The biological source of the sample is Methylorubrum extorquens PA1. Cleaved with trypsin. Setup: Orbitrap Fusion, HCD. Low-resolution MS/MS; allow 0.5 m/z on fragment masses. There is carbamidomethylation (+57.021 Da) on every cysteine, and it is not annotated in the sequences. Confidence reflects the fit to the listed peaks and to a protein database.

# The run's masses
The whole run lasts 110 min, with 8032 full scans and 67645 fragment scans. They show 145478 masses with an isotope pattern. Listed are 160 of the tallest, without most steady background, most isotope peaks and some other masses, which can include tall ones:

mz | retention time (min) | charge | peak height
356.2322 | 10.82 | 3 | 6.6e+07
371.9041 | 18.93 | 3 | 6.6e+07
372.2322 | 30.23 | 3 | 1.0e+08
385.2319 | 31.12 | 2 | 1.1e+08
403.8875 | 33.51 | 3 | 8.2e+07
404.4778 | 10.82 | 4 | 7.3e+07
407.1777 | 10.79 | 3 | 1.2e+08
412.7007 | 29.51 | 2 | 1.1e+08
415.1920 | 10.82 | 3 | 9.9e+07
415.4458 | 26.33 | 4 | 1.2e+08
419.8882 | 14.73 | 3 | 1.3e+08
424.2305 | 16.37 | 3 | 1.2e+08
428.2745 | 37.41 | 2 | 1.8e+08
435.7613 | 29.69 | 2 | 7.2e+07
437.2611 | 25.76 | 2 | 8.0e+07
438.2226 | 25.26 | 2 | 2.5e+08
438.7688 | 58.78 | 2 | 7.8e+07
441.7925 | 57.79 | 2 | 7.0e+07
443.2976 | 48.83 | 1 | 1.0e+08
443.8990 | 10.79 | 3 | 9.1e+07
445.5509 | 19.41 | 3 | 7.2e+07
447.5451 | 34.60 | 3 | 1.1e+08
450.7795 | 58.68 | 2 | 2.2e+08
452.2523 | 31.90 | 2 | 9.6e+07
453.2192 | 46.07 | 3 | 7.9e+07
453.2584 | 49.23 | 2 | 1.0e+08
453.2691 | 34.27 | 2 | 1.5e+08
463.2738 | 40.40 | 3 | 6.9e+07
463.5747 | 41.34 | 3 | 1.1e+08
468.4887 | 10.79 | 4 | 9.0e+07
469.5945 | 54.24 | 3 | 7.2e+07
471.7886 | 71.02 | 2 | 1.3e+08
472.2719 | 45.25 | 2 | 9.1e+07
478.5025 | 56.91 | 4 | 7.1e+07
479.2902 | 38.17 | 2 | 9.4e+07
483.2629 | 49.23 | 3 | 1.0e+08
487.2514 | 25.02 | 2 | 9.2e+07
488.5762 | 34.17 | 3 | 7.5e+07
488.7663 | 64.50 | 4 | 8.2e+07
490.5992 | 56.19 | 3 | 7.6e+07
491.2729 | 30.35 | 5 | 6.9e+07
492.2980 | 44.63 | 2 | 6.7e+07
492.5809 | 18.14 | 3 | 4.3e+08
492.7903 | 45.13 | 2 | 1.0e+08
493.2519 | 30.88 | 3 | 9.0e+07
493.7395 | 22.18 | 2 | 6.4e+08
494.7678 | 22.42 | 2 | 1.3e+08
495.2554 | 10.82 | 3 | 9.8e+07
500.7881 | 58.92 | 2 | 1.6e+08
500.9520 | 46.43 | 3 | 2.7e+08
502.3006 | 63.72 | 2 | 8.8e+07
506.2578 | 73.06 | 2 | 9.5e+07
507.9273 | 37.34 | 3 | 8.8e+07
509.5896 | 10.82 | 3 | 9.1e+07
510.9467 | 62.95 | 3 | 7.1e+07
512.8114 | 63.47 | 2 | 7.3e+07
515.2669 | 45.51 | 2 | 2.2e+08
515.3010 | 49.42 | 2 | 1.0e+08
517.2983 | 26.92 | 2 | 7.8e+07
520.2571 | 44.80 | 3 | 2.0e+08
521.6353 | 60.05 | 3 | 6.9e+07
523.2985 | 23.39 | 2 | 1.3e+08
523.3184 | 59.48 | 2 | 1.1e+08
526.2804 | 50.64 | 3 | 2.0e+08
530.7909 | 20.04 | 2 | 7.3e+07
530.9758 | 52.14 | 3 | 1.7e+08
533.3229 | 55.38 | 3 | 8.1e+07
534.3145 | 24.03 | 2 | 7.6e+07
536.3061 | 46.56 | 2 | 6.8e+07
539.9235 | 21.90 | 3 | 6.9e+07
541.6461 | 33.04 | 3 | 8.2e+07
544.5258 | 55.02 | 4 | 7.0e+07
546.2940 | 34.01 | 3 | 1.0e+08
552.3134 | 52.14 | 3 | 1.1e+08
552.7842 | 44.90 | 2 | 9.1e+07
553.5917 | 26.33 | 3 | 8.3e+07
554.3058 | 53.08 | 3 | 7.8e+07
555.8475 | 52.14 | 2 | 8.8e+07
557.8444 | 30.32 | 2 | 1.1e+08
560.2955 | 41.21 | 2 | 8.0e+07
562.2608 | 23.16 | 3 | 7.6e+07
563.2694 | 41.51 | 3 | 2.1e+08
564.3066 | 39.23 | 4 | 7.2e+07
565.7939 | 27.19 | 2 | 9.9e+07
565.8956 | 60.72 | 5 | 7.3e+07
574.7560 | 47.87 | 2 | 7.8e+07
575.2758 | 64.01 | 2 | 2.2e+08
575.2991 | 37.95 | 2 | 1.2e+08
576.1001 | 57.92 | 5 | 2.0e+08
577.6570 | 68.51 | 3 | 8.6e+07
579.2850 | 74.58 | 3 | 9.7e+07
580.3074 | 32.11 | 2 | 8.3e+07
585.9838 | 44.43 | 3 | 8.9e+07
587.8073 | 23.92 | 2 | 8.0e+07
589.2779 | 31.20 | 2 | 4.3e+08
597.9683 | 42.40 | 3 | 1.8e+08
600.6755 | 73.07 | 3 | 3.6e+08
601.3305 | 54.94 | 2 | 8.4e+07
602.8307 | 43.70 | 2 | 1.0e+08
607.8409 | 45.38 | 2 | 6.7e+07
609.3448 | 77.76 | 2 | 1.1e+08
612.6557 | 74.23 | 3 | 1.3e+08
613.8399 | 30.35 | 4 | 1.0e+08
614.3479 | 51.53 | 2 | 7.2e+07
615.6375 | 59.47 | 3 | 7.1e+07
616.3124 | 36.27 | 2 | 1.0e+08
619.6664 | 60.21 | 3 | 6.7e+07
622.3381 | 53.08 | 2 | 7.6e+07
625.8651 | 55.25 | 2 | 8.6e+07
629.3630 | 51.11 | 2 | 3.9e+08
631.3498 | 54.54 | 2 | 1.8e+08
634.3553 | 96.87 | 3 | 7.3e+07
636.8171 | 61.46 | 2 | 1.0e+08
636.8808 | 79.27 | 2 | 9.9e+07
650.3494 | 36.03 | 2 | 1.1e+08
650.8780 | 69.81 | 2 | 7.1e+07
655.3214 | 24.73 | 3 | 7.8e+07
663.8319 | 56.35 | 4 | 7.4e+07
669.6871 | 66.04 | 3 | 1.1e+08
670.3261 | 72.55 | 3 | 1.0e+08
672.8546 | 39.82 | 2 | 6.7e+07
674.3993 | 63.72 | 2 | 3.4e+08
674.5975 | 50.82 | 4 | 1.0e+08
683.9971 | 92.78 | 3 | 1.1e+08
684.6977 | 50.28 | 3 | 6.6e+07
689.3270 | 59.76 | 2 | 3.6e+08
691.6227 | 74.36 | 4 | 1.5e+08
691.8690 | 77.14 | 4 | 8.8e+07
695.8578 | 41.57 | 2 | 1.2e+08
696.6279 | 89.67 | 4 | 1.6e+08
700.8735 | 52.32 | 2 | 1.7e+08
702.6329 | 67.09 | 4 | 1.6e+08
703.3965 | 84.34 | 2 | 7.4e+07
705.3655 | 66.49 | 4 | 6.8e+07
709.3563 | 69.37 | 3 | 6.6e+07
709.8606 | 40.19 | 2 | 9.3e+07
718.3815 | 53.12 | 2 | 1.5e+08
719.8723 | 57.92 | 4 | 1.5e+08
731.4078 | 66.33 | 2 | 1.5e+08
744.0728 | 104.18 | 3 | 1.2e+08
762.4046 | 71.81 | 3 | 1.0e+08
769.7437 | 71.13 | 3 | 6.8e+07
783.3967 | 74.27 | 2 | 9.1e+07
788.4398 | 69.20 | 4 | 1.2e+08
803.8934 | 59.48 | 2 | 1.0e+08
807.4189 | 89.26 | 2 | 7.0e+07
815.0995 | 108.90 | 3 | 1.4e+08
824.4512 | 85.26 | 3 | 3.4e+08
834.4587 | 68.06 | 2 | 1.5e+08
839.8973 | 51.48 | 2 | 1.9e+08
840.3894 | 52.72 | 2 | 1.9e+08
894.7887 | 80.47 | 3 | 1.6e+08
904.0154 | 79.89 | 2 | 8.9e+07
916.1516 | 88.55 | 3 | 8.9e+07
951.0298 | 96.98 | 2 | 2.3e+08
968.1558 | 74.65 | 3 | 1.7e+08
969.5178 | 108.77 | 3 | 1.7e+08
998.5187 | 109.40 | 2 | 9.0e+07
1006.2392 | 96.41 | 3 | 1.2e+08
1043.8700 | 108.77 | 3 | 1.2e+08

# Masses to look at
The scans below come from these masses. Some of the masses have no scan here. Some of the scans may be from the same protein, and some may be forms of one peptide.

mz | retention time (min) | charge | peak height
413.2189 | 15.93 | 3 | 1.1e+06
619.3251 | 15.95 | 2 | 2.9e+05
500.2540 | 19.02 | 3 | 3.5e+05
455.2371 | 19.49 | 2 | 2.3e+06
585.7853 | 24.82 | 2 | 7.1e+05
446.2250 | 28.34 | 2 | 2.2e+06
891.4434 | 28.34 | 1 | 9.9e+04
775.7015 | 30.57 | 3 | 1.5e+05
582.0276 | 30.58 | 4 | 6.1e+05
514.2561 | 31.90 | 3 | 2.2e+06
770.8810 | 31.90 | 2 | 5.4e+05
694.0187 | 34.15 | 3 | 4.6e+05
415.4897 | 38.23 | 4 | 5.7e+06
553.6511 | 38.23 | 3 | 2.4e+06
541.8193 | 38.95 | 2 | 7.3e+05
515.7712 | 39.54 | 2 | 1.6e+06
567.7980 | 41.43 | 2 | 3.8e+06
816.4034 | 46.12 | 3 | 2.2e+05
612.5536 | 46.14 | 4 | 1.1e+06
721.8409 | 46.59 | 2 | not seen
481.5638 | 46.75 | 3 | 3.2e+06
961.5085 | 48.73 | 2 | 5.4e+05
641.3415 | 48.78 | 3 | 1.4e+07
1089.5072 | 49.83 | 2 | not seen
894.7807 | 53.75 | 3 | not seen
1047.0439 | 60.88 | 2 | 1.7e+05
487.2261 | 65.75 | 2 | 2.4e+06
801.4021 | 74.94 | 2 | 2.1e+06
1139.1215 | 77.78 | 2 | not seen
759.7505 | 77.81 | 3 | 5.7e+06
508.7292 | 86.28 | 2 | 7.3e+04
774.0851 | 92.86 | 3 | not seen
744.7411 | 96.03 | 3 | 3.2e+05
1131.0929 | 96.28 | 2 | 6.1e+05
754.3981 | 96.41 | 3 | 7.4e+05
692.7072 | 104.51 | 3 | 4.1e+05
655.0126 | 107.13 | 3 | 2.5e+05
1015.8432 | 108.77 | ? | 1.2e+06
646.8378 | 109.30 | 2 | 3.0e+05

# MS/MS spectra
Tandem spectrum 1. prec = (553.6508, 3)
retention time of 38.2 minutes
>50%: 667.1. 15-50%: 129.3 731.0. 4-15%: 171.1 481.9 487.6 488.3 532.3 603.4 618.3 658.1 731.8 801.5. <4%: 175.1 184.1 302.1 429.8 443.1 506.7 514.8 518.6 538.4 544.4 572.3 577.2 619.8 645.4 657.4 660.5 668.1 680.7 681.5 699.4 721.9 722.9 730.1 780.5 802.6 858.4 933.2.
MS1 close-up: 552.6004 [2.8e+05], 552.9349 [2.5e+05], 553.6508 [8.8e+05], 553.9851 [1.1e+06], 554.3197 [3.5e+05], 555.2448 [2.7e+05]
Peak labels: 171.1 a2 | 175.1 y1 | 302.1 y5^2 | 429.8 b7^2 | 487.6 y12^3 | 488.3 y4-18 | 603.4 y5 | 618.3 y10^2 | 667.1 y11^2 | 721.9 y12-18^2 | 731.0 y12^2 | 780.5 y13^2 | 801.5 y7 | 802.6 y7 M+1 | 858.4 b7
First choice: VVKPYRDPTPIFAR
Posterior probability: 0.99
Other candidates: none in contention
From: Ribonuclease E (rne, B7KYL2, Methylorubrum extorquens)

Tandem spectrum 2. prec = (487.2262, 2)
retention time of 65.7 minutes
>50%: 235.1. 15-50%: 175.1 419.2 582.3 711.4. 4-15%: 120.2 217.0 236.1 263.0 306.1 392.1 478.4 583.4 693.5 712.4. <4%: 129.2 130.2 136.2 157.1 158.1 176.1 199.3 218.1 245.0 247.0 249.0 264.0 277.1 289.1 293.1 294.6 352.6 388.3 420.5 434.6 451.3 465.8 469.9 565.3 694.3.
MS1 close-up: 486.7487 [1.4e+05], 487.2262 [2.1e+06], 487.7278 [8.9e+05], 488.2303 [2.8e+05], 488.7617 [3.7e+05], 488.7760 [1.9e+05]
Peak labels: 120.2 Imm-F | 136.2 Imm-Y | 157.1 y1-18 | 158.1 y1-17 | 175.1 y1 | 235.1 a2 | 245.0 b2-18 | 263.0 b2 | 289.1 y2-17 | 306.1 y2 | 392.1 b3 | 419.2 y3 | 478.4 parent-18^2 | 565.3 y4-17 | 582.3 y4 | 583.4 y4 M+1 | 711.4 y5 | 712.4 y5 M+1
First choice: DFEYLMR
Posterior probability: 0.99
Other candidates: none in contention
From: Ribonuclease E (rne, B7KYL2, Methylorubrum extorquens)

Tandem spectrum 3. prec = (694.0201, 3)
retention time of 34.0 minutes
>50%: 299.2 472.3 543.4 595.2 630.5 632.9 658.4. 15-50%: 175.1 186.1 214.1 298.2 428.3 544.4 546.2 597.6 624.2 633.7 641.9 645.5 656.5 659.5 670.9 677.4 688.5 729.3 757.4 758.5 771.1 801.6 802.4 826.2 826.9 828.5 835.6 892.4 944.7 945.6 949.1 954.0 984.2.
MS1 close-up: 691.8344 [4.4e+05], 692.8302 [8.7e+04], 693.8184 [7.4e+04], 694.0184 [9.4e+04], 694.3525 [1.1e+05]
Peak labels: 175.1 y1 | 298.2 b3 | 428.3 y6^2 | 595.2 y14^3 | 597.6 y4 | 632.9 y15^3 | 656.5 y16^3 | 670.9 y10^2 | 771.1 y12^2 | 835.6 y13^2 | 892.4 y14^2 | 984.2 y16^2
First choice: LALIEAEAREEEEHRER
Posterior probability: 0.99
Other candidates: none in contention
From: Ribonuclease E (rne, B7KYL2, Methylorubrum extorquens)

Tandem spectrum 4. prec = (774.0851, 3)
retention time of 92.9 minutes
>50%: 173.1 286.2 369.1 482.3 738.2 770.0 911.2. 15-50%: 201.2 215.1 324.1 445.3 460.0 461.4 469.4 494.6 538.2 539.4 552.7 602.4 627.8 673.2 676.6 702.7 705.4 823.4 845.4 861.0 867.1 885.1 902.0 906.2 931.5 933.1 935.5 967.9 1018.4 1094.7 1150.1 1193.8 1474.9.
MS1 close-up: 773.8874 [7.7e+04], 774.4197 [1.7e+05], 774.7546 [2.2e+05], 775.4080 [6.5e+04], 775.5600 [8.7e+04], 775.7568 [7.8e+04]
Peak labels: 173.1 b1 | 286.2 b2 | 369.1 b3-18 | 460.0 y12^3 | 482.3 b4-18 | 738.2 y13^2 | 902.0 y17-18^2 | 911.2 y17^2 | 931.5 y8 | 967.9 y18^2 | 1018.4 y19^2 | 1094.7 y9 | 1193.8 y10 | 1474.9 y13
First choice: [+43.0058]-ELTLSSTAPALVYEEGSLIKR
Posterior probability: 0.90
Other candidates: none in contention
From: Ribonuclease E (rne, B7KYL2, Methylorubrum extorquens)

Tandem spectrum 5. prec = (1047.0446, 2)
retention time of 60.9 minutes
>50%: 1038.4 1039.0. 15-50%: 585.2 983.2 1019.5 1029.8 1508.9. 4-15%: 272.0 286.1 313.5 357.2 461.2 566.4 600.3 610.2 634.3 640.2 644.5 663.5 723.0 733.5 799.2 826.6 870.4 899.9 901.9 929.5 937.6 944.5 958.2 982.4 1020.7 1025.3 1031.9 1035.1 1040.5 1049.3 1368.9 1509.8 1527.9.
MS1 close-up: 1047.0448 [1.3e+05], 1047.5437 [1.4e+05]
Peak labels: 272.0 y2-17 | 357.2 b3 | 566.4 y5 | 585.2 b5 | 1038.4 parent-18^2 | 1039.0 parent-17^2 | 1508.9 y14 | 1527.9 b14
First choice: VTRVEPSLQAAFVEYGGNR
Posterior probability: 0.60
Other candidates: none in contention
From: Ribonuclease E (rne, B7KYL2, Methylorubrum extorquens), if the peptide is right

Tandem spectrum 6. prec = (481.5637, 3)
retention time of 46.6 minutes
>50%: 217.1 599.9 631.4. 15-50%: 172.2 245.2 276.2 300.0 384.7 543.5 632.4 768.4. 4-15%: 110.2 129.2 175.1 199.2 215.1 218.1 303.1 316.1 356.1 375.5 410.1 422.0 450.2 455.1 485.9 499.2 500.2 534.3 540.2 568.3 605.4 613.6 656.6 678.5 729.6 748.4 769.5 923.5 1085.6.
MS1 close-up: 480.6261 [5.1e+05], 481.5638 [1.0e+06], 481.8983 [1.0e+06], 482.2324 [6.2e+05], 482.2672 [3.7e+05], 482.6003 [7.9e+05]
Peak labels: 110.2 Imm-H | 175.1 y1 | 217.1 a2 | 245.2 b2 | 276.2 y2 | 316.1 y5^2 | 384.7 y6^2 | 450.2 y7^2 | 455.1 b8^2 | 485.9 y8^2 | 534.3 y4 | 543.5 y9^2 | 599.9 y10^2 | 631.4 y5 | 632.4 y5 M+1 | 656.6 y11^2 | 768.4 y6 | 769.5 y6 M+1 | 1085.6 y9
First choice: MLIDAMHPEETR
Posterior probability: 0.99
Other candidates: none in contention
From: Ribonuclease E (rne, B7KYL2, Methylorubrum extorquens)

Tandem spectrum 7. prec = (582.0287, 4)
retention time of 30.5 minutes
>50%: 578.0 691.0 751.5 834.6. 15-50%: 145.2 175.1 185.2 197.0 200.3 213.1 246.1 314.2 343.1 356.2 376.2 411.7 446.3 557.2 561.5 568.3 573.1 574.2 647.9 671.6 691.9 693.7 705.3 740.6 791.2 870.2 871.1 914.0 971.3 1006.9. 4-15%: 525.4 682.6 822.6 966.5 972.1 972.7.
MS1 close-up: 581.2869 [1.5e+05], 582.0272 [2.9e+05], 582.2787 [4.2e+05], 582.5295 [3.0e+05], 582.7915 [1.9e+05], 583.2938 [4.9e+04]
Peak labels: 175.1 y1 | 213.1 b2 | 246.1 y2 | 314.2 b3 | 356.2 y6^2 | 446.3 y4 | 574.2 y5 | 647.9 y18^3 | 671.6 y19^3 | 691.0 y12^2 | 705.3 y20^3 | 740.6 y13^2 | 791.2 y14^2 | 834.6 y15^2 | 870.2 y16^2 | 971.3 y18^2 | 1006.9 y19^2
First choice: PDTADSASTVMDRPVAHQAEAR
Posterior probability: 0.99
Other candidates: none in contention
From: Glucans biosynthesis glucosyltransferase H (TK0001_1867, A0A2N9AMA7, Methylorubrum extorquens)

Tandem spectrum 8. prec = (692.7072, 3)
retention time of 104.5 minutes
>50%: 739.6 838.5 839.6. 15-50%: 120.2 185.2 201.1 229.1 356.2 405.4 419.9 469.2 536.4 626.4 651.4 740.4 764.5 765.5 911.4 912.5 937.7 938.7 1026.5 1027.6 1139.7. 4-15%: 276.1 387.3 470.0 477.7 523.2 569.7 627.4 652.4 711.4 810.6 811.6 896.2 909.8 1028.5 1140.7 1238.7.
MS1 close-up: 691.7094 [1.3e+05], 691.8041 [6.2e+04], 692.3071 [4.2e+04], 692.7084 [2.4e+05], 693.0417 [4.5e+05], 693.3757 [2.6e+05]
Peak labels: 120.2 Imm-F | 276.1 y2 | 387.3 y3-18 | 405.4 y3 | 419.9 b8^2 | 469.2 b9^2 | 536.4 y4 | 626.4 b6 | 651.4 y5 | 652.4 y5 M+1 | 739.6 b7 | 740.4 b7 M+1 | 764.5 y6 | 765.5 y6 M+1 | 810.6 a8 | 838.5 b8 | 911.4 y7 | 937.7 b9 | 1026.5 y8 | 1027.6 y8 M+1 | 1139.7 y9 | 1140.7 y9 M+1 | 1238.7 y10
First choice: LRDLAGLVVIDFIDMEEK
Posterior probability: 0.99
Other candidates: none in contention
From: Ribonuclease E (rne, B7KYL2, Methylorubrum extorquens)

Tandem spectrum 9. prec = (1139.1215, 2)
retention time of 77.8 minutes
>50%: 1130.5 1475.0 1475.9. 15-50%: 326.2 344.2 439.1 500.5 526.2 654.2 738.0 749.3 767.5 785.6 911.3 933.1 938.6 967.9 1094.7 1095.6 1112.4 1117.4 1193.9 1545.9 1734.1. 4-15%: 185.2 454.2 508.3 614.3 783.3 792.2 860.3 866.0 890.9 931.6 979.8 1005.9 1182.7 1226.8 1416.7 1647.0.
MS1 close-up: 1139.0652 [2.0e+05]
Against scan 4, this peptide measures about 43.01 Da lighter. Shared peaks include scan 4's y8, y9, y10, y13, y13^2, y17^2 and y18^2.
Peak labels: 326.2 b3-18 | 344.2 b3 | 654.2 y11^2 | 738.0 y13^2 | 785.6 y7-17 or b8-18 | 911.3 y17^2 | 931.6 y8 | 967.9 y18^2 | 1094.7 y9 | 1130.5 parent-18^2 | 1193.9 y10 | 1475.0 y13 | 1545.9 y14 | 1647.0 y15 | 1734.1 y16
First choice: ELTLSSTAPALVYEEGSLIKR
Posterior probability: 0.99
Other candidates: none in contention
From: Ribonuclease E (rne, B7KYL2, Methylorubrum extorquens)

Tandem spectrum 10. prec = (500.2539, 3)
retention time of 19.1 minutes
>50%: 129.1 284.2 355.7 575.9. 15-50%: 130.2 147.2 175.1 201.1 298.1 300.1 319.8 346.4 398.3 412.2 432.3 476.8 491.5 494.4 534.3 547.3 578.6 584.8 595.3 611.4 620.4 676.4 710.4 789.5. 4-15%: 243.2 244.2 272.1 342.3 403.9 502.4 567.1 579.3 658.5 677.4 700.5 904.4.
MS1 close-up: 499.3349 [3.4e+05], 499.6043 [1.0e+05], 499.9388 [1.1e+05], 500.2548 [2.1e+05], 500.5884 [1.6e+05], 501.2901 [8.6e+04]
Peak labels: 129.1 y1-18 | 147.2 y1 | 243.2 y2-17 | 298.1 b5^2 | 355.7 b6^2 | 412.2 b7^2 | 432.3 y4 | 476.8 b8^2 or y12^3 | 494.4 parent-18^3 | 534.3 b9^2 | 547.3 y5 | 575.9 b10-18^2 | 584.8 b10^2 | 595.3 b5 | 611.4 b11-18^2 | 620.4 b11^2 | 676.4 y6 | 677.4 y6 M+1 | 710.4 b6 | 789.5 y7 | 904.4 y8
First choice: ATREHDIEDTALK
Posterior probability: 0.99
Other candidates: none in contention
From: Ribonuclease E (rne, B7KYL2, Methylorubrum extorquens)

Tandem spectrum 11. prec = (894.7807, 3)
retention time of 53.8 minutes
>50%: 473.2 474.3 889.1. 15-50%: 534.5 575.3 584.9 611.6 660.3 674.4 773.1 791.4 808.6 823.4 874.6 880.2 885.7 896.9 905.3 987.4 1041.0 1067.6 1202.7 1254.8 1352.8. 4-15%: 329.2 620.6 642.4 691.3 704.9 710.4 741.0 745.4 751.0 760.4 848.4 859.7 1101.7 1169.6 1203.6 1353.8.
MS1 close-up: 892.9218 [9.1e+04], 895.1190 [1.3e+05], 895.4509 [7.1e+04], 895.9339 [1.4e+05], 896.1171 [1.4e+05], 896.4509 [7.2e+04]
Compared with scan 10, the neutral mass is about 1183.58 Da heavier. The peaks in common include that scan's b6, b9^2, b10^2 and b11^2.
Peak labels: 329.2 b3 | 534.5 b9^2 | 584.9 b10^2 | 620.6 b11^2 | 674.4 y6 | 710.4 b6 | 741.0 b13^2 | 745.4 y7 | 791.4 b14^2 | 808.6 y15^2 | 823.4 b7 | 848.4 b15^2 | 874.6 y8 | 889.1 parent-18^3 | 905.3 b16^2 | 987.4 y9 or y18^2 | 1041.0 b19^2 | 1067.6 b9 | 1101.7 y10 | 1169.6 b21^2 | 1202.7 y11 | 1203.6 y11 M+1 | 1254.8 b23^2 | 1352.8 b12 | 1353.8 b12 M+1
First choice: ATREHDIEDTALKTNLEAAEEVAR
Posterior probability: 0.99
Other candidates: none in contention
From: Ribonuclease E (rne, B7KYL2, Methylorubrum extorquens)

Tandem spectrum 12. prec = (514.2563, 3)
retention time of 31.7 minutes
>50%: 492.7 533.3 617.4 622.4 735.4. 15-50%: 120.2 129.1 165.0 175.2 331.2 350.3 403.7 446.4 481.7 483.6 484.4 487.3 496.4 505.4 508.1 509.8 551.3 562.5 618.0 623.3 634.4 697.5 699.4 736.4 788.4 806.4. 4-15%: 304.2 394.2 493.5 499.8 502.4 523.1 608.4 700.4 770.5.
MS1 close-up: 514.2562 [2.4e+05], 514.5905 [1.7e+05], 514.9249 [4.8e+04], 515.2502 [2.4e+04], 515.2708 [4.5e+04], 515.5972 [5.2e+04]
Peak labels: 120.2 Imm-F | 129.1 a1 | 175.2 y1 | 304.2 b2 | 331.2 y3 | 403.7 y8^2 or b7^2 | 446.4 y4 | 533.3 y5 | 551.3 b4 | 617.4 y6-17 | 622.4 b5 | 623.3 b5 M+1 | 634.4 y6 or b12^2 | 735.4 y7 or b6 | 788.4 b7-18 or y8-18 | 806.4 y8 or b7
First choice: RFCSALATTSDGVR
Posterior probability: 0.99
Other candidates: none in contention
From: Uncharacterized protein (TK0001_5286, A0A2N9AX07, Methylorubrum extorquens)

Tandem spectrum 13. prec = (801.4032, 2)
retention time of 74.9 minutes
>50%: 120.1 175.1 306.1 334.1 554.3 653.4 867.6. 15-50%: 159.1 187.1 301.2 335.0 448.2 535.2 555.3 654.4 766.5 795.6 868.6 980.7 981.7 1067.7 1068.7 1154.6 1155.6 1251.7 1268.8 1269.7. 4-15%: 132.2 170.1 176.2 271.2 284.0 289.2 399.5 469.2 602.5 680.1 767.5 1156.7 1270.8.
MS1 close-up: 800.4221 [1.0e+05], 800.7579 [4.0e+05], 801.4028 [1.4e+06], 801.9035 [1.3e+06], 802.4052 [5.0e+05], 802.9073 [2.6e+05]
Peak labels: 159.1 Imm-W | 175.1 y1 | 306.1 a2 | 334.1 b2 | 448.2 b3 | 535.2 b4 | 554.3 y4 | 555.3 y4 M+1 | 653.4 y5 | 654.4 y5 M+1 | 766.5 y6 | 767.5 y6 M+1 | 867.6 y7 | 980.7 y8 | 1067.7 y9 | 1154.6 y10 | 1251.7 y11-17 | 1268.8 y11
First choice: FWNSSLTIVSYER
Posterior probability: 0.99
Other candidates: none in contention
From: Uncharacterized protein (TK0001_5286, A0A2N9AX07, Methylorubrum extorquens)

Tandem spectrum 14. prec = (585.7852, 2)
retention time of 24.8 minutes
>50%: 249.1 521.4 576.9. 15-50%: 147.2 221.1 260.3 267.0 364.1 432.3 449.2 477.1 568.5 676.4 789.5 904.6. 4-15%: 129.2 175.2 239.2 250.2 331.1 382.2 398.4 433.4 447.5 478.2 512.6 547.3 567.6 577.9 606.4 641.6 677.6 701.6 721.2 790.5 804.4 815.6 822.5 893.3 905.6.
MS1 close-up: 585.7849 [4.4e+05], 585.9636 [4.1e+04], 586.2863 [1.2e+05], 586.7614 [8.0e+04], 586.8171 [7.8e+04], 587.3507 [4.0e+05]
Compared with scan 10, this peptide measures about 328.18 Da lighter. The peaks in common include scan 10's y1, y4, y5, y6, y7 and y8. Moved by the same mass: that scan's b5 to 267.0 (b2 here), b6 to 382.2 (b3 here).
Peak labels: 129.2 y1-18 | 147.2 y1 | 239.2 a2 | 249.1 b2-18 | 260.3 y2 | 267.0 b2 | 331.1 y3 | 364.1 b3-18 | 382.2 b3 | 432.3 y4 | 433.4 y4 M+1 | 521.4 y9^2 | 547.3 y5 | 576.9 parent-18^2 | 606.4 b5-18 | 676.4 y6 | 677.6 y6 M+1 | 721.2 b6-18 | 789.5 y7 | 790.5 y7 M+1 | 822.5 b7-18 | 904.6 y8 | 905.6 y8 M+1
First choice: EHDIEDTALK
Posterior probability: 0.99
Other candidates: none in contention
From: Ribonuclease E (rne, B7KYL2, Methylorubrum extorquens)

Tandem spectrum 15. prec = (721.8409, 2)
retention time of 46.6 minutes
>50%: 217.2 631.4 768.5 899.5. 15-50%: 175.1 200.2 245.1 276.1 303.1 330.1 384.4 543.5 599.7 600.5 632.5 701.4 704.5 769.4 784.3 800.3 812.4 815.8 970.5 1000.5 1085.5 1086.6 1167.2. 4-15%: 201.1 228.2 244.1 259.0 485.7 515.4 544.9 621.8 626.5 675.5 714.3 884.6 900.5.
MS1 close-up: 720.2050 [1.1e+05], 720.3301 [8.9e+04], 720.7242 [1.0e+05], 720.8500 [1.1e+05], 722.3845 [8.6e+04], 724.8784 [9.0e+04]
The same neutral mass as scan 6, at another charge and at about the same time. Shared peaks include that scan's y1, y2, y5, y6, y8^2, y9, y9^2 and y10^2.
Peak labels: 175.1 y1 | 217.2 a2 | 245.1 b2 | 276.1 y2 | 330.1 a3 | 485.7 y8^2 | 543.5 y9^2 | 599.7 y10^2 | 631.4 y5 | 632.5 y5 M+1 | 675.5 b6 | 768.5 y6 | 769.4 y6 M+1 | 812.4 b7 | 899.5 y7 | 900.5 y7 M+1 | 970.5 y8 | 1085.5 y9 | 1086.6 y9 M+1
First choice: MLIDAMHPEETR
Posterior probability: 0.99
Other candidates: none in contention
From: Ribonuclease E (rne, B7KYL2, Methylorubrum extorquens)

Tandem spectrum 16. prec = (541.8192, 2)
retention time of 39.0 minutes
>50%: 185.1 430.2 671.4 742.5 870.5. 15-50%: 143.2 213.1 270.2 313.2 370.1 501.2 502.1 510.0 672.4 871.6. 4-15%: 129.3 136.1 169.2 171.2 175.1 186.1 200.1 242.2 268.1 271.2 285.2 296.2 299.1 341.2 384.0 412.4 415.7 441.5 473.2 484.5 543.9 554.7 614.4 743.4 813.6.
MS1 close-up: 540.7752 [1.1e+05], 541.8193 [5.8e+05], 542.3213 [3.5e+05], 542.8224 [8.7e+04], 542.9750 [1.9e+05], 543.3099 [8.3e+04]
Peak labels: 175.1 y1 | 185.1 a2 | 213.1 b2 | 242.2 a3 | 270.2 b3 | 313.2 a4 | 341.2 b4 | 412.4 b5 | 430.2 y4 | 501.2 y5 | 502.1 y5 M+1 | 614.4 y6 | 671.4 y7 | 672.4 y7 M+1 | 742.5 y8 | 743.4 y8 M+1 | 813.6 y9 | 870.5 y10 | 871.6 y10 M+1
First choice: VIGAAGLAPASR
Posterior probability: 0.99
Other candidates: none in contention
From: Glucans biosynthesis glucosyltransferase H (TK0001_1867, A0A2N9AMA7, Methylorubrum extorquens)

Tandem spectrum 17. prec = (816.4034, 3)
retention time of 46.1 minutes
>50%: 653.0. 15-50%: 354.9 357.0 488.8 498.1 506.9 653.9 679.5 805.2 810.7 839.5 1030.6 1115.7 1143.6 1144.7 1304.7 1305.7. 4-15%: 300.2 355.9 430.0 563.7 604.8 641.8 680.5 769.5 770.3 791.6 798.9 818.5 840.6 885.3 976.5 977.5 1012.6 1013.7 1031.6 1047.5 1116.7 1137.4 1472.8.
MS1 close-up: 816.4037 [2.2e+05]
Peak labels: 488.8 y9^2 | 653.0 y12^2 | 679.5 y7 | 680.5 y7 M+1 | 769.5 b7 | 805.2 b15^2 | 810.7 parent-18^3 | 839.5 y8 | 840.6 y8 M+1 | 885.3 b16^2 | 976.5 y9 | 1012.6 b10-18 | 1030.6 b10 | 1031.6 b10 M+1 | 1047.5 y10 | 1137.4 b22^2 | 1143.6 b11 | 1144.7 b11 M+1 | 1304.7 y12 | 1305.7 y12 M+1
First choice: IRTGVLESSSIPCAHCGGSGFVR
Posterior probability: 0.90
Other candidates: none in contention
From: Ribonuclease E (rne, B7KYL2, Methylorubrum extorquens)

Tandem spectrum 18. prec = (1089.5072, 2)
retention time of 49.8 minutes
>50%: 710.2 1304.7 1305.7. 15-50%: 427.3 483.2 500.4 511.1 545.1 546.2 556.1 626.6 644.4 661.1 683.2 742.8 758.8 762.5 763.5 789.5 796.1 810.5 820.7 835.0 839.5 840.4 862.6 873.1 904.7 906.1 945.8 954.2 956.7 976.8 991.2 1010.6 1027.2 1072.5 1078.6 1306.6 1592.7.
Compared with scan 17, this peptide measures about 269.19 Da lighter. Shared peaks include scan 17's y8 and y12. Moved by the same mass: that scan's b7 to 500.4 (b5 here).
Peak labels: 500.4 b5 | 839.5 y8 | 840.4 y8 M+1 | 904.7 y17^2 | 1010.6 y19^2 | 1304.7 y12 | 1305.7 y12 M+1
First choice: TGVLESSSIPCAHCGGSGFVR
Posterior probability: 0.90
Other candidates: none in contention
From: Ribonuclease E (rne, B7KYL2, Methylorubrum extorquens)

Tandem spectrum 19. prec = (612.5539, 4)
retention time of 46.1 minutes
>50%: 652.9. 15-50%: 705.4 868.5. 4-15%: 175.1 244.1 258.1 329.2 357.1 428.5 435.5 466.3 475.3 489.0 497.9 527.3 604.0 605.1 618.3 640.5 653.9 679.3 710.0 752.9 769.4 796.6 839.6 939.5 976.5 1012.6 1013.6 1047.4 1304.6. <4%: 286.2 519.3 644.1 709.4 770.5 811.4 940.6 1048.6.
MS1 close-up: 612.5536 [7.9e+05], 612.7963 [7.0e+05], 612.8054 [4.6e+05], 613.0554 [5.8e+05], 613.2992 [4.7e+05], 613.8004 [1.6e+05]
Same neutral mass as scan 17, at another charge and at about the same time. The peaks in common include scan 17's b7, y7, y9, y9^2, y10, y12 and y12^2.
Peak labels: 175.1 y1 | 428.5 b4 | 489.0 y9^2 | 527.3 b5 | 640.5 b6 | 652.9 y12^2 | 679.3 y7 | 709.4 y13^2 | 752.9 y14^2 | 769.4 b7 | 770.5 b7 M+1 | 976.5 y9 | 1012.6 b10-18 | 1047.4 y10 | 1304.6 y12
First choice: IRTGVLESSSIPCAHCGGSGFVR
Posterior probability: 0.99
Other candidates: none in contention
From: Ribonuclease E (rne, B7KYL2, Methylorubrum extorquens)

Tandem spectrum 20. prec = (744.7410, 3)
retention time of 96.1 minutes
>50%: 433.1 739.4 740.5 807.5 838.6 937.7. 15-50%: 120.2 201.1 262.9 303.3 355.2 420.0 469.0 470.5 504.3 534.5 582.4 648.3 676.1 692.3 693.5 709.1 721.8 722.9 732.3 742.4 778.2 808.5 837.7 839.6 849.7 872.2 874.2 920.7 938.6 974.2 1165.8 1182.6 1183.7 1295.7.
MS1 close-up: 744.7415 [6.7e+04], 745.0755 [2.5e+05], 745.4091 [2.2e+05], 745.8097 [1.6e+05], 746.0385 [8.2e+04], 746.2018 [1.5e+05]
Compared with scan 8, the neutral mass is about 156.10 Da heavier. Recurring here: scan 8's b7, b8, b8^2 and b9. Shifted by that mass: scan 8's y4 to 692.3 (y5 here), y5 to 807.5 (y6 here), y6 to 920.7 (y7 here), y8 to 1182.6 (y9 here), y9 to 1295.7 (y10 here).
Peak labels: 120.2 Imm-F | 303.3 y2 | 420.0 b8^2 | 534.5 y8^2 | 648.3 y10^2 | 692.3 y5 | 739.4 b7 | 740.5 b7 M+1 | 807.5 y6 | 838.6 b8 | 839.6 b8 M+1 | 920.7 y7 | 937.7 b9 | 1165.8 b11 | 1182.6 y9 | 1183.7 y9 M+1 | 1295.7 y10
First choice: LRDLAGLVVIDFIDMEEKR
Posterior probability: 0.99
Other candidates: none in contention
From: Ribonuclease E (rne, B7KYL2, Methylorubrum extorquens)

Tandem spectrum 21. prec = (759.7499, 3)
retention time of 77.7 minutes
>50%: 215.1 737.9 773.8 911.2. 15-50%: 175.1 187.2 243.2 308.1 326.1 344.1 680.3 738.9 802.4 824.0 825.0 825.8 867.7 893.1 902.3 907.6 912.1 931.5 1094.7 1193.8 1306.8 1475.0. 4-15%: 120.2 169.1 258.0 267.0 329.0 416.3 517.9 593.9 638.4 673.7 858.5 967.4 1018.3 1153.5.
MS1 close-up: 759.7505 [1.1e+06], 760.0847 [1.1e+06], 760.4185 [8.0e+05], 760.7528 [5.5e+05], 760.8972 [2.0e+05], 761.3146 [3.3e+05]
The same neutral mass as scan 9, in a different charge state and at about the same time. Recurring here: scan 9's b3, y9, y10, y13, y13^2, y17^2 and y18^2.
Peak labels: 175.1 y1 | 215.1 a2 | 243.2 b2 | 326.1 b3-18 | 344.1 b3 | 416.3 y3 | 737.9 y13^2 | 773.8 y14^2 | 802.4 y7 | 824.0 y15^2 | 867.7 y16^2 | 902.3 y17-18^2 | 911.2 y17^2 | 931.5 y8 or b18^2 | 967.4 y18^2 | 1018.3 y19^2 | 1094.7 y9 | 1193.8 y10 | 1306.8 y11 | 1475.0 y13
First choice: ELTLSSTAPALVYEEGSLIKR
Posterior probability: 0.99
Other candidates: none in contention
From: Ribonuclease E (rne, B7KYL2, Methylorubrum extorquens)

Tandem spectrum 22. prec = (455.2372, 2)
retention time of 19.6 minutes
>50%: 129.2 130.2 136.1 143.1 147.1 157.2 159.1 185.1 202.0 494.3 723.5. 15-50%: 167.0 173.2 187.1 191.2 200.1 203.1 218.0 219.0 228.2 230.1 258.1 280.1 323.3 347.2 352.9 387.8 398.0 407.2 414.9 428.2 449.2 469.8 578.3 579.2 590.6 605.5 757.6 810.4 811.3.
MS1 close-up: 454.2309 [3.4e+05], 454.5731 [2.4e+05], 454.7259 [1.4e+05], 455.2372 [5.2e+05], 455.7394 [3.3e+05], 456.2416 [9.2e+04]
Peak labels: 129.2 y1-18 | 147.1 y1 | 159.1 a2 | 187.1 b2 | 258.1 y2-18 | 347.2 y3 | 494.3 y4 | 723.5 y6 | 810.4 y7 | 811.3 y7 M+1
First choice: VSTQFAEK
Posterior probability: 0.99
Other candidates: none in contention
From: Uncharacterized protein (TK0001_5286, A0A2N9AX07, Methylorubrum extorquens)

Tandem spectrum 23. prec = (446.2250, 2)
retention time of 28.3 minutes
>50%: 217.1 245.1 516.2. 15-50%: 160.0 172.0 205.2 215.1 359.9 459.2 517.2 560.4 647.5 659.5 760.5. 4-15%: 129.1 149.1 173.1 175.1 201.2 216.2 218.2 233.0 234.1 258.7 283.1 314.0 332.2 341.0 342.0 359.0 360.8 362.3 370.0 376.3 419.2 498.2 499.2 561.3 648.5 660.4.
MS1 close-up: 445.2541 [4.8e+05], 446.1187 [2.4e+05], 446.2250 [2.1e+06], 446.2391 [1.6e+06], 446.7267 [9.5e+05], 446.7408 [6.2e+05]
Peak labels: 129.1 y1-18 | 201.2 y4-18^2 | 217.1 a2 | 234.1 y2 | 245.1 b2 | 258.7 y5^2 | 362.3 y3 | 376.3 b3 | 419.2 y4 | 498.2 y5-18 | 516.2 y5 | 517.2 y5 M+1 | 760.5 y7
First choice: MLMPGQSK
Posterior probability: 0.99
Other candidates: none in contention
From: Ribonuclease E (rne, B7KYL2, Methylorubrum extorquens)

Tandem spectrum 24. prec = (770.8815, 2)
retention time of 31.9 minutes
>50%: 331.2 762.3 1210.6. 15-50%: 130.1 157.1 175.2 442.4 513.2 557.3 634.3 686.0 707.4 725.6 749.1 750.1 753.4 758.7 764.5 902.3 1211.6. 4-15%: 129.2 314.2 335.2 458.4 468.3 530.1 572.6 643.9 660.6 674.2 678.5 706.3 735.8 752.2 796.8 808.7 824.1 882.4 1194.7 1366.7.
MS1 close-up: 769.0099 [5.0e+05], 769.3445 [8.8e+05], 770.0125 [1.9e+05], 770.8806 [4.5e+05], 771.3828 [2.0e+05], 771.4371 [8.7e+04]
Peak labels: 129.2 a1 | 157.1 y1-18 | 175.2 y1 | 314.2 y3-17 | 331.2 y3 | 634.3 y6 | 707.4 a6 | 762.3 parent-18^2 | 1210.6 b11 | 1211.6 b11 M+1 | 1366.7 b13
First choice: RFCSALATTSDGVR
Posterior probability: 0.90
Other candidates: none in contention
From: Uncharacterized protein (TK0001_5286, A0A2N9AX07, Methylorubrum extorquens)

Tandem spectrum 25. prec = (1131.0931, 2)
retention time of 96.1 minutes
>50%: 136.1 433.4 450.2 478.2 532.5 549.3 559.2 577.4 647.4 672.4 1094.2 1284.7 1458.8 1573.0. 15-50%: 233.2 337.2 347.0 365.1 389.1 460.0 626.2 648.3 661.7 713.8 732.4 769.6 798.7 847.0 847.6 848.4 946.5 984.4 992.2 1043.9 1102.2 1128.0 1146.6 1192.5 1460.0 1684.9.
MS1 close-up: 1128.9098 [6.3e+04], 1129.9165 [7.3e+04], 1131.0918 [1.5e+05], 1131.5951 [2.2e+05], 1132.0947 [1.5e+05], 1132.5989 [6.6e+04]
Peak labels: 136.1 Imm-Y | 365.1 b4 | 433.4 y4 | 478.2 b5 | 532.5 y5 | 577.4 b6 | 647.4 y6 | 648.3 y6 M+1 | 672.4 b7-18 | 847.6 y8 | 946.5 y9 | 1684.9 y16
First choice: SGGYLVINPTEALVSIDVNSGR
Posterior probability: 0.90
Other candidates: none in contention
From: Ribonuclease E (rne, B7KYL2, Methylorubrum extorquens)

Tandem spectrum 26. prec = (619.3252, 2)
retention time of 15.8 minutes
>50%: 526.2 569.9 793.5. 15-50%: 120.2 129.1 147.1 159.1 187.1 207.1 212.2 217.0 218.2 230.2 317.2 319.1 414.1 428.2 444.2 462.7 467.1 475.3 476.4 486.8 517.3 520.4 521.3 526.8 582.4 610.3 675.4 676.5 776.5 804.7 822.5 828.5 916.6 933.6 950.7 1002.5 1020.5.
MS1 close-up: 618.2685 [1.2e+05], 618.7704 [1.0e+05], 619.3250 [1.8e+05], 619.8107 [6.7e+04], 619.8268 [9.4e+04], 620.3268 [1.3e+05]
Compared with scan 22, the neutral mass is about 328.18 Da heavier. Recurring here: scan 22's b2 and y1. Shifted by that mass: scan 22's y3 to 675.4 (y6 here), y4 to 822.5 (y7 here).
Peak labels: 120.2 Imm-F | 129.1 y1-18 | 147.1 y1 | 159.1 a2 | 187.1 b2 | 218.2 y2 | 475.3 y4 | 526.2 y9^2 | 569.9 y10^2 | 610.3 parent-18^2 | 675.4 y6 | 676.5 y6 M+1 | 822.5 y7 | 933.6 y8-17 | 950.7 y8 | 1002.5 b9-18 | 1020.5 b9
First choice: VSTQFAEKEAK
Posterior probability: 0.99
Other candidates: none in contention
From: Uncharacterized protein (TK0001_5286, A0A2N9AX07, Methylorubrum extorquens)

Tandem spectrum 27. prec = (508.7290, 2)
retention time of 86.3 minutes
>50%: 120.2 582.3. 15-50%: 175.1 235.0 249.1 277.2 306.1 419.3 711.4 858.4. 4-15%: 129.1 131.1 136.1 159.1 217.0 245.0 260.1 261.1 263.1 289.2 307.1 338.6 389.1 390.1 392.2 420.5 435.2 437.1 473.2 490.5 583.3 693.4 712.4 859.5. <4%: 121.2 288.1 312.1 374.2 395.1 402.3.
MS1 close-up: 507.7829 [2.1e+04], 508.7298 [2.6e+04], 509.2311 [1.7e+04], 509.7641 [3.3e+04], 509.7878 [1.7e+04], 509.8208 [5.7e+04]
Relative to scan 2, the neutral mass is about 43.01 Da heavier. Recurring here: that scan's y1, y3, y4 and y5. Moved by the same mass: scan 2's b3 to 435.2.
Peak labels: 120.2 Imm-F | 131.1 a1 | 136.1 Imm-Y | 159.1 b1 | 175.1 y1 | 289.2 y2-17 | 306.1 b2 or y2 | 402.3 y3-17 | 419.3 y3 | 435.2 b3 | 582.3 y4 | 583.3 y4 M+1 | 693.4 y5-18 or b5-18 | 711.4 y5 | 712.4 y5 M+1 | 858.4 y6 | 859.5 y6 M+1
First choice: [+43.0058]-DFEYLMR
Posterior probability: 0.90
Other candidates: none in contention
From: Ribonuclease E (rne, B7KYL2, Methylorubrum extorquens)

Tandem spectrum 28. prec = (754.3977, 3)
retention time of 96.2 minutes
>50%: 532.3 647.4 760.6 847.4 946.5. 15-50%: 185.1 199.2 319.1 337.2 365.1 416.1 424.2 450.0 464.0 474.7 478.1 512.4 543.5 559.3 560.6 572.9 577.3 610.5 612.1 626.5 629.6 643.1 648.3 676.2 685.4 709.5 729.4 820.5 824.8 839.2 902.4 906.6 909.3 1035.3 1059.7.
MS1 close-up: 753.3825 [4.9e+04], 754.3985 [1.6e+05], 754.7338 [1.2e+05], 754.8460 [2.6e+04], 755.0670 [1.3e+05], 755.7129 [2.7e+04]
The same neutral mass as scan 25, in a different charge state and at about the same time. Shared peaks include that scan's b4, b5, b6, y5, y6, y8 and y9.
Peak labels: 319.1 y3 | 365.1 b4 | 416.1 y4-17 | 424.2 y8^2 | 478.1 b5 | 532.3 y5 | 559.3 b6-18 | 577.3 b6 | 647.4 y6 | 648.3 y6 M+1 | 729.4 y14^2 | 760.6 y7 | 847.4 y8 | 946.5 y9 | 1035.3 b21-18^2 | 1059.7 y10
First choice: SGGYLVINPTEALVSIDVNSGR
Posterior probability: 0.99
Other candidates: none in contention
From: Ribonuclease E (rne, B7KYL2, Methylorubrum extorquens)

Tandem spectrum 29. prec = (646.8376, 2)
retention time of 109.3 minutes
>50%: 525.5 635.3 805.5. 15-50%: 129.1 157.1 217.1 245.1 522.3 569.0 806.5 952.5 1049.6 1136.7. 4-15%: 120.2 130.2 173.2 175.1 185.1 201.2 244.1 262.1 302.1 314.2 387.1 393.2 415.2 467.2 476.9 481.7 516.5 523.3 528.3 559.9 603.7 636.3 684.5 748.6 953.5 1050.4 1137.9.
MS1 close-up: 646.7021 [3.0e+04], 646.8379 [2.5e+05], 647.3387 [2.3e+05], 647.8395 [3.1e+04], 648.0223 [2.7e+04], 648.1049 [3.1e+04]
Peak labels: 120.2 Imm-F | 129.1 a1 | 157.1 b1 | 175.1 y1 | 244.1 b2 | 245.1 y2-17 | 262.1 y2 | 393.2 y3 | 476.9 y8^2 | 522.3 y4 | 523.3 y4 M+1 | 525.5 y9^2 | 528.3 b5-17 | 569.0 y10^2 | 635.3 y5 | 636.3 y5 M+1 | 748.6 y6 | 805.5 y7 | 806.5 y7 M+1 | 952.5 y8 | 953.5 y8 M+1 | 1049.6 y9 | 1050.4 y9 M+1 | 1136.7 y10
First choice: [+43.0058]-ISPFGLLEMSR
Posterior probability: 0.85
Other candidates: none in contention
From: Ribonuclease E (rne, B7KYL2, Methylorubrum extorquens)

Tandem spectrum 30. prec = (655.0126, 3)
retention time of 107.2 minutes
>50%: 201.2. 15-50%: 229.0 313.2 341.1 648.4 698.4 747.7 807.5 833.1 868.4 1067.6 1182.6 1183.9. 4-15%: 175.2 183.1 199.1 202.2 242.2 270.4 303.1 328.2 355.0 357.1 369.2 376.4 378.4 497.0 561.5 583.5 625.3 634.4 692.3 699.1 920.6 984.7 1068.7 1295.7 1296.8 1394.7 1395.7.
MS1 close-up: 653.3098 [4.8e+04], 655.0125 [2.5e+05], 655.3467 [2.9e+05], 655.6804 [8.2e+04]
Relative to scan 20, the neutral mass is about 269.19 Da lighter. Recurring here: scan 20's y2, y5, y6, y7, y9, y10 and y10^2.
Peak labels: 175.2 y1 | 201.2 a2 | 229.0 b2 | 303.1 y2 | 357.1 b4 | 561.5 y4 | 648.4 y10^2 | 692.3 y5 | 747.7 y12^2 | 807.5 y6 | 868.4 y15^2 | 920.6 y7 | 1067.6 y8 | 1068.7 y8 M+1 | 1182.6 y9 | 1295.7 y10 | 1394.7 y11 | 1395.7 y11 M+1
First choice: DLAGLVVIDFIDMEEKR
Posterior probability: 0.99
Other candidates: none in contention
From: Ribonuclease E (rne, B7KYL2, Methylorubrum extorquens)

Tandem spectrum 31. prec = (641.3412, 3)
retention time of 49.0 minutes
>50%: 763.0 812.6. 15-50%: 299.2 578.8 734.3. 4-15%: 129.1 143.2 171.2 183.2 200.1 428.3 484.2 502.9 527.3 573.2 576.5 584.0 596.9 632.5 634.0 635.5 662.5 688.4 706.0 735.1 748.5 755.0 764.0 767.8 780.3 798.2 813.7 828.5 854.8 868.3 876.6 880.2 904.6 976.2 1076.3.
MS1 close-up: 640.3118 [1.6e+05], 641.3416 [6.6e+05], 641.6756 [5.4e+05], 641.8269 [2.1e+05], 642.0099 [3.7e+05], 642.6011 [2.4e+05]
Peak labels: 143.2 a2 | 171.2 b2 | 299.2 b3 | 428.3 y3 | 576.5 y10^2 | 634.0 y11^2 | 662.5 y12^2 | 706.0 y13^2 | 734.3 y14^2 | 763.0 y15^2 | 812.6 y16^2 | 876.6 y17^2
First choice: VAQVGGSGDALAELPERPR
Posterior probability: 0.99
Other candidates: none in contention
From: Ribonuclease E (rne, B7KYL2, Methylorubrum extorquens)

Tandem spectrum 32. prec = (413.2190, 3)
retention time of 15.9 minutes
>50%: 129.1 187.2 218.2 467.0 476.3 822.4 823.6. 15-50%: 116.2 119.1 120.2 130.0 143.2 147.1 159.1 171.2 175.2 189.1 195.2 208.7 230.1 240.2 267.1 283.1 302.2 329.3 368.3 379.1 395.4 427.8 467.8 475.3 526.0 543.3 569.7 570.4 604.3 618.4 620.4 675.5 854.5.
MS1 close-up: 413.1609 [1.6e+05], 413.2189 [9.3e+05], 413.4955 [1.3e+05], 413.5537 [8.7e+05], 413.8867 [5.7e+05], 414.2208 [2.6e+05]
The same neutral mass as scan 26, in a different charge state and at about the same time. Recurring here: that scan's b2, y1, y2, y4, y6, y7 and y10^2.
Peak labels: 147.1 y1 | 159.1 a2 | 187.2 b2 | 218.2 y2 | 475.3 y4 | 569.7 y10^2 | 604.3 y5 | 675.5 y6 | 822.4 y7
First choice: VSTQFAEKEAK
Posterior probability: 0.99
Other candidates: none in contention
From: Uncharacterized protein (TK0001_5286, A0A2N9AX07, Methylorubrum extorquens)

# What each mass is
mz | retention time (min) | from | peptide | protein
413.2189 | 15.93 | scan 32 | VSTQFAEKEAK | Uncharacterized protein (A0A2N9AX07)
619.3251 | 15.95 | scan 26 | VSTQFAEKEAK | Uncharacterized protein (A0A2N9AX07)
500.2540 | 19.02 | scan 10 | ATREHDIEDTALK | rne
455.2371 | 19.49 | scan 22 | VSTQFAEK | Uncharacterized protein (A0A2N9AX07)
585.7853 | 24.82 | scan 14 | EHDIEDTALK | rne
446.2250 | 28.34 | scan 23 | MLMPGQSK | rne
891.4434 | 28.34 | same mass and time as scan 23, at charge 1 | MLMPGQSK | rne
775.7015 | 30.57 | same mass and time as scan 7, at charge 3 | PDTADSASTVMDRPVAHQAEAR | Glucans biosynthesis glucosyltransferase H (A0A2N9AMA7)
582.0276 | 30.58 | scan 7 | PDTADSASTVMDRPVAHQAEAR | Glucans biosynthesis glucosyltransferase H (A0A2N9AMA7)
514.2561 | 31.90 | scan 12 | RFCSALATTSDGVR | Uncharacterized protein (A0A2N9AX07)
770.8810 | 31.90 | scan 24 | RFCSALATTSDGVR | Uncharacterized protein (A0A2N9AX07)
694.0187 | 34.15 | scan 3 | LALIEAEAREEEEHRER | rne
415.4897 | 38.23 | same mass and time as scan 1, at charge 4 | VVKPYRDPTPIFAR | rne
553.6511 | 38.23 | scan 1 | VVKPYRDPTPIFAR | rne
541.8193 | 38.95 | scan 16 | VIGAAGLAPASR | Glucans biosynthesis glucosyltransferase H (A0A2N9AMA7)
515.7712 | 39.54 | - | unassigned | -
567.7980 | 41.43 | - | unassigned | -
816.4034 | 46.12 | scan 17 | IRTGVLESSSIPCAHCGGSGFVR | rne
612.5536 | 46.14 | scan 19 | IRTGVLESSSIPCAHCGGSGFVR | rne
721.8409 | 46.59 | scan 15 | MLIDAMHPEETR | rne
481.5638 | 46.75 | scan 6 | MLIDAMHPEETR | rne
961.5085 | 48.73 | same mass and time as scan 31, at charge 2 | VAQVGGSGDALAELPERPR | rne
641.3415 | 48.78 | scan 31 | VAQVGGSGDALAELPERPR | rne
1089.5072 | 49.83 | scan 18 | TGVLESSSIPCAHCGGSGFVR | rne
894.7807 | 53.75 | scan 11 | ATREHDIEDTALKTNLEAAEEVAR | rne
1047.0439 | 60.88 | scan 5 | VTRVEPSLQAAFVEYGGNR (uncertain) | rne, if the peptide is right
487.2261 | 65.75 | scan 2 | DFEYLMR | rne
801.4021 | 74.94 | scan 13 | FWNSSLTIVSYER | Uncharacterized protein (A0A2N9AX07)
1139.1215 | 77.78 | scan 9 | ELTLSSTAPALVYEEGSLIKR | rne
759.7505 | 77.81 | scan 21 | ELTLSSTAPALVYEEGSLIKR | rne
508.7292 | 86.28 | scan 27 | [+43.0058]-DFEYLMR | rne
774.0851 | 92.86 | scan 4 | [+43.0058]-ELTLSSTAPALVYEEGSLIKR | rne
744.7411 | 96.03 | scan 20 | LRDLAGLVVIDFIDMEEKR | rne
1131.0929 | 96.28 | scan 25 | SGGYLVINPTEALVSIDVNSGR | rne
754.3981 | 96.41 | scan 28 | SGGYLVINPTEALVSIDVNSGR | rne
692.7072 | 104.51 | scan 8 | LRDLAGLVVIDFIDMEEK | rne
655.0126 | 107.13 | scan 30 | DLAGLVVIDFIDMEEKR | rne
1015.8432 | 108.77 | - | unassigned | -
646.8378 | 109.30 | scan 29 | [+43.0058]-ISPFGLLEMSR | rne

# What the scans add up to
- Scans 1, 2, 3, 4, 6, 8, 9, 10, 11, 14, 15, 17, 18, 19, 20, 21, 23, 25, 27, 28, 29, 30 and 31: 17 peptides of Ribonuclease E (rne, B7KYL2, Methylorubrum extorquens). These scans cover residues 6-17, 88-104, 332-350, 452-458, 465-485, 515-536, 555-600, 604-622, 647-657 and 660-682 of its 1046 residues. Scan 5 may belong here too.
- Scans 7 and 16: 2 peptides of Glucans biosynthesis glucosyltransferase H (TK0001_1867, A0A2N9AMA7, Methylorubrum extorquens). These scans cover residues 2-23 and 397-408 of its 724 residues.
- Scans 12, 13, 22, 24, 26 and 32: 4 peptides of Uncharacterized protein (TK0001_5286, A0A2N9AX07, Methylorubrum extorquens). These scans cover residues 58-81 and 98-111 of its 155 residues.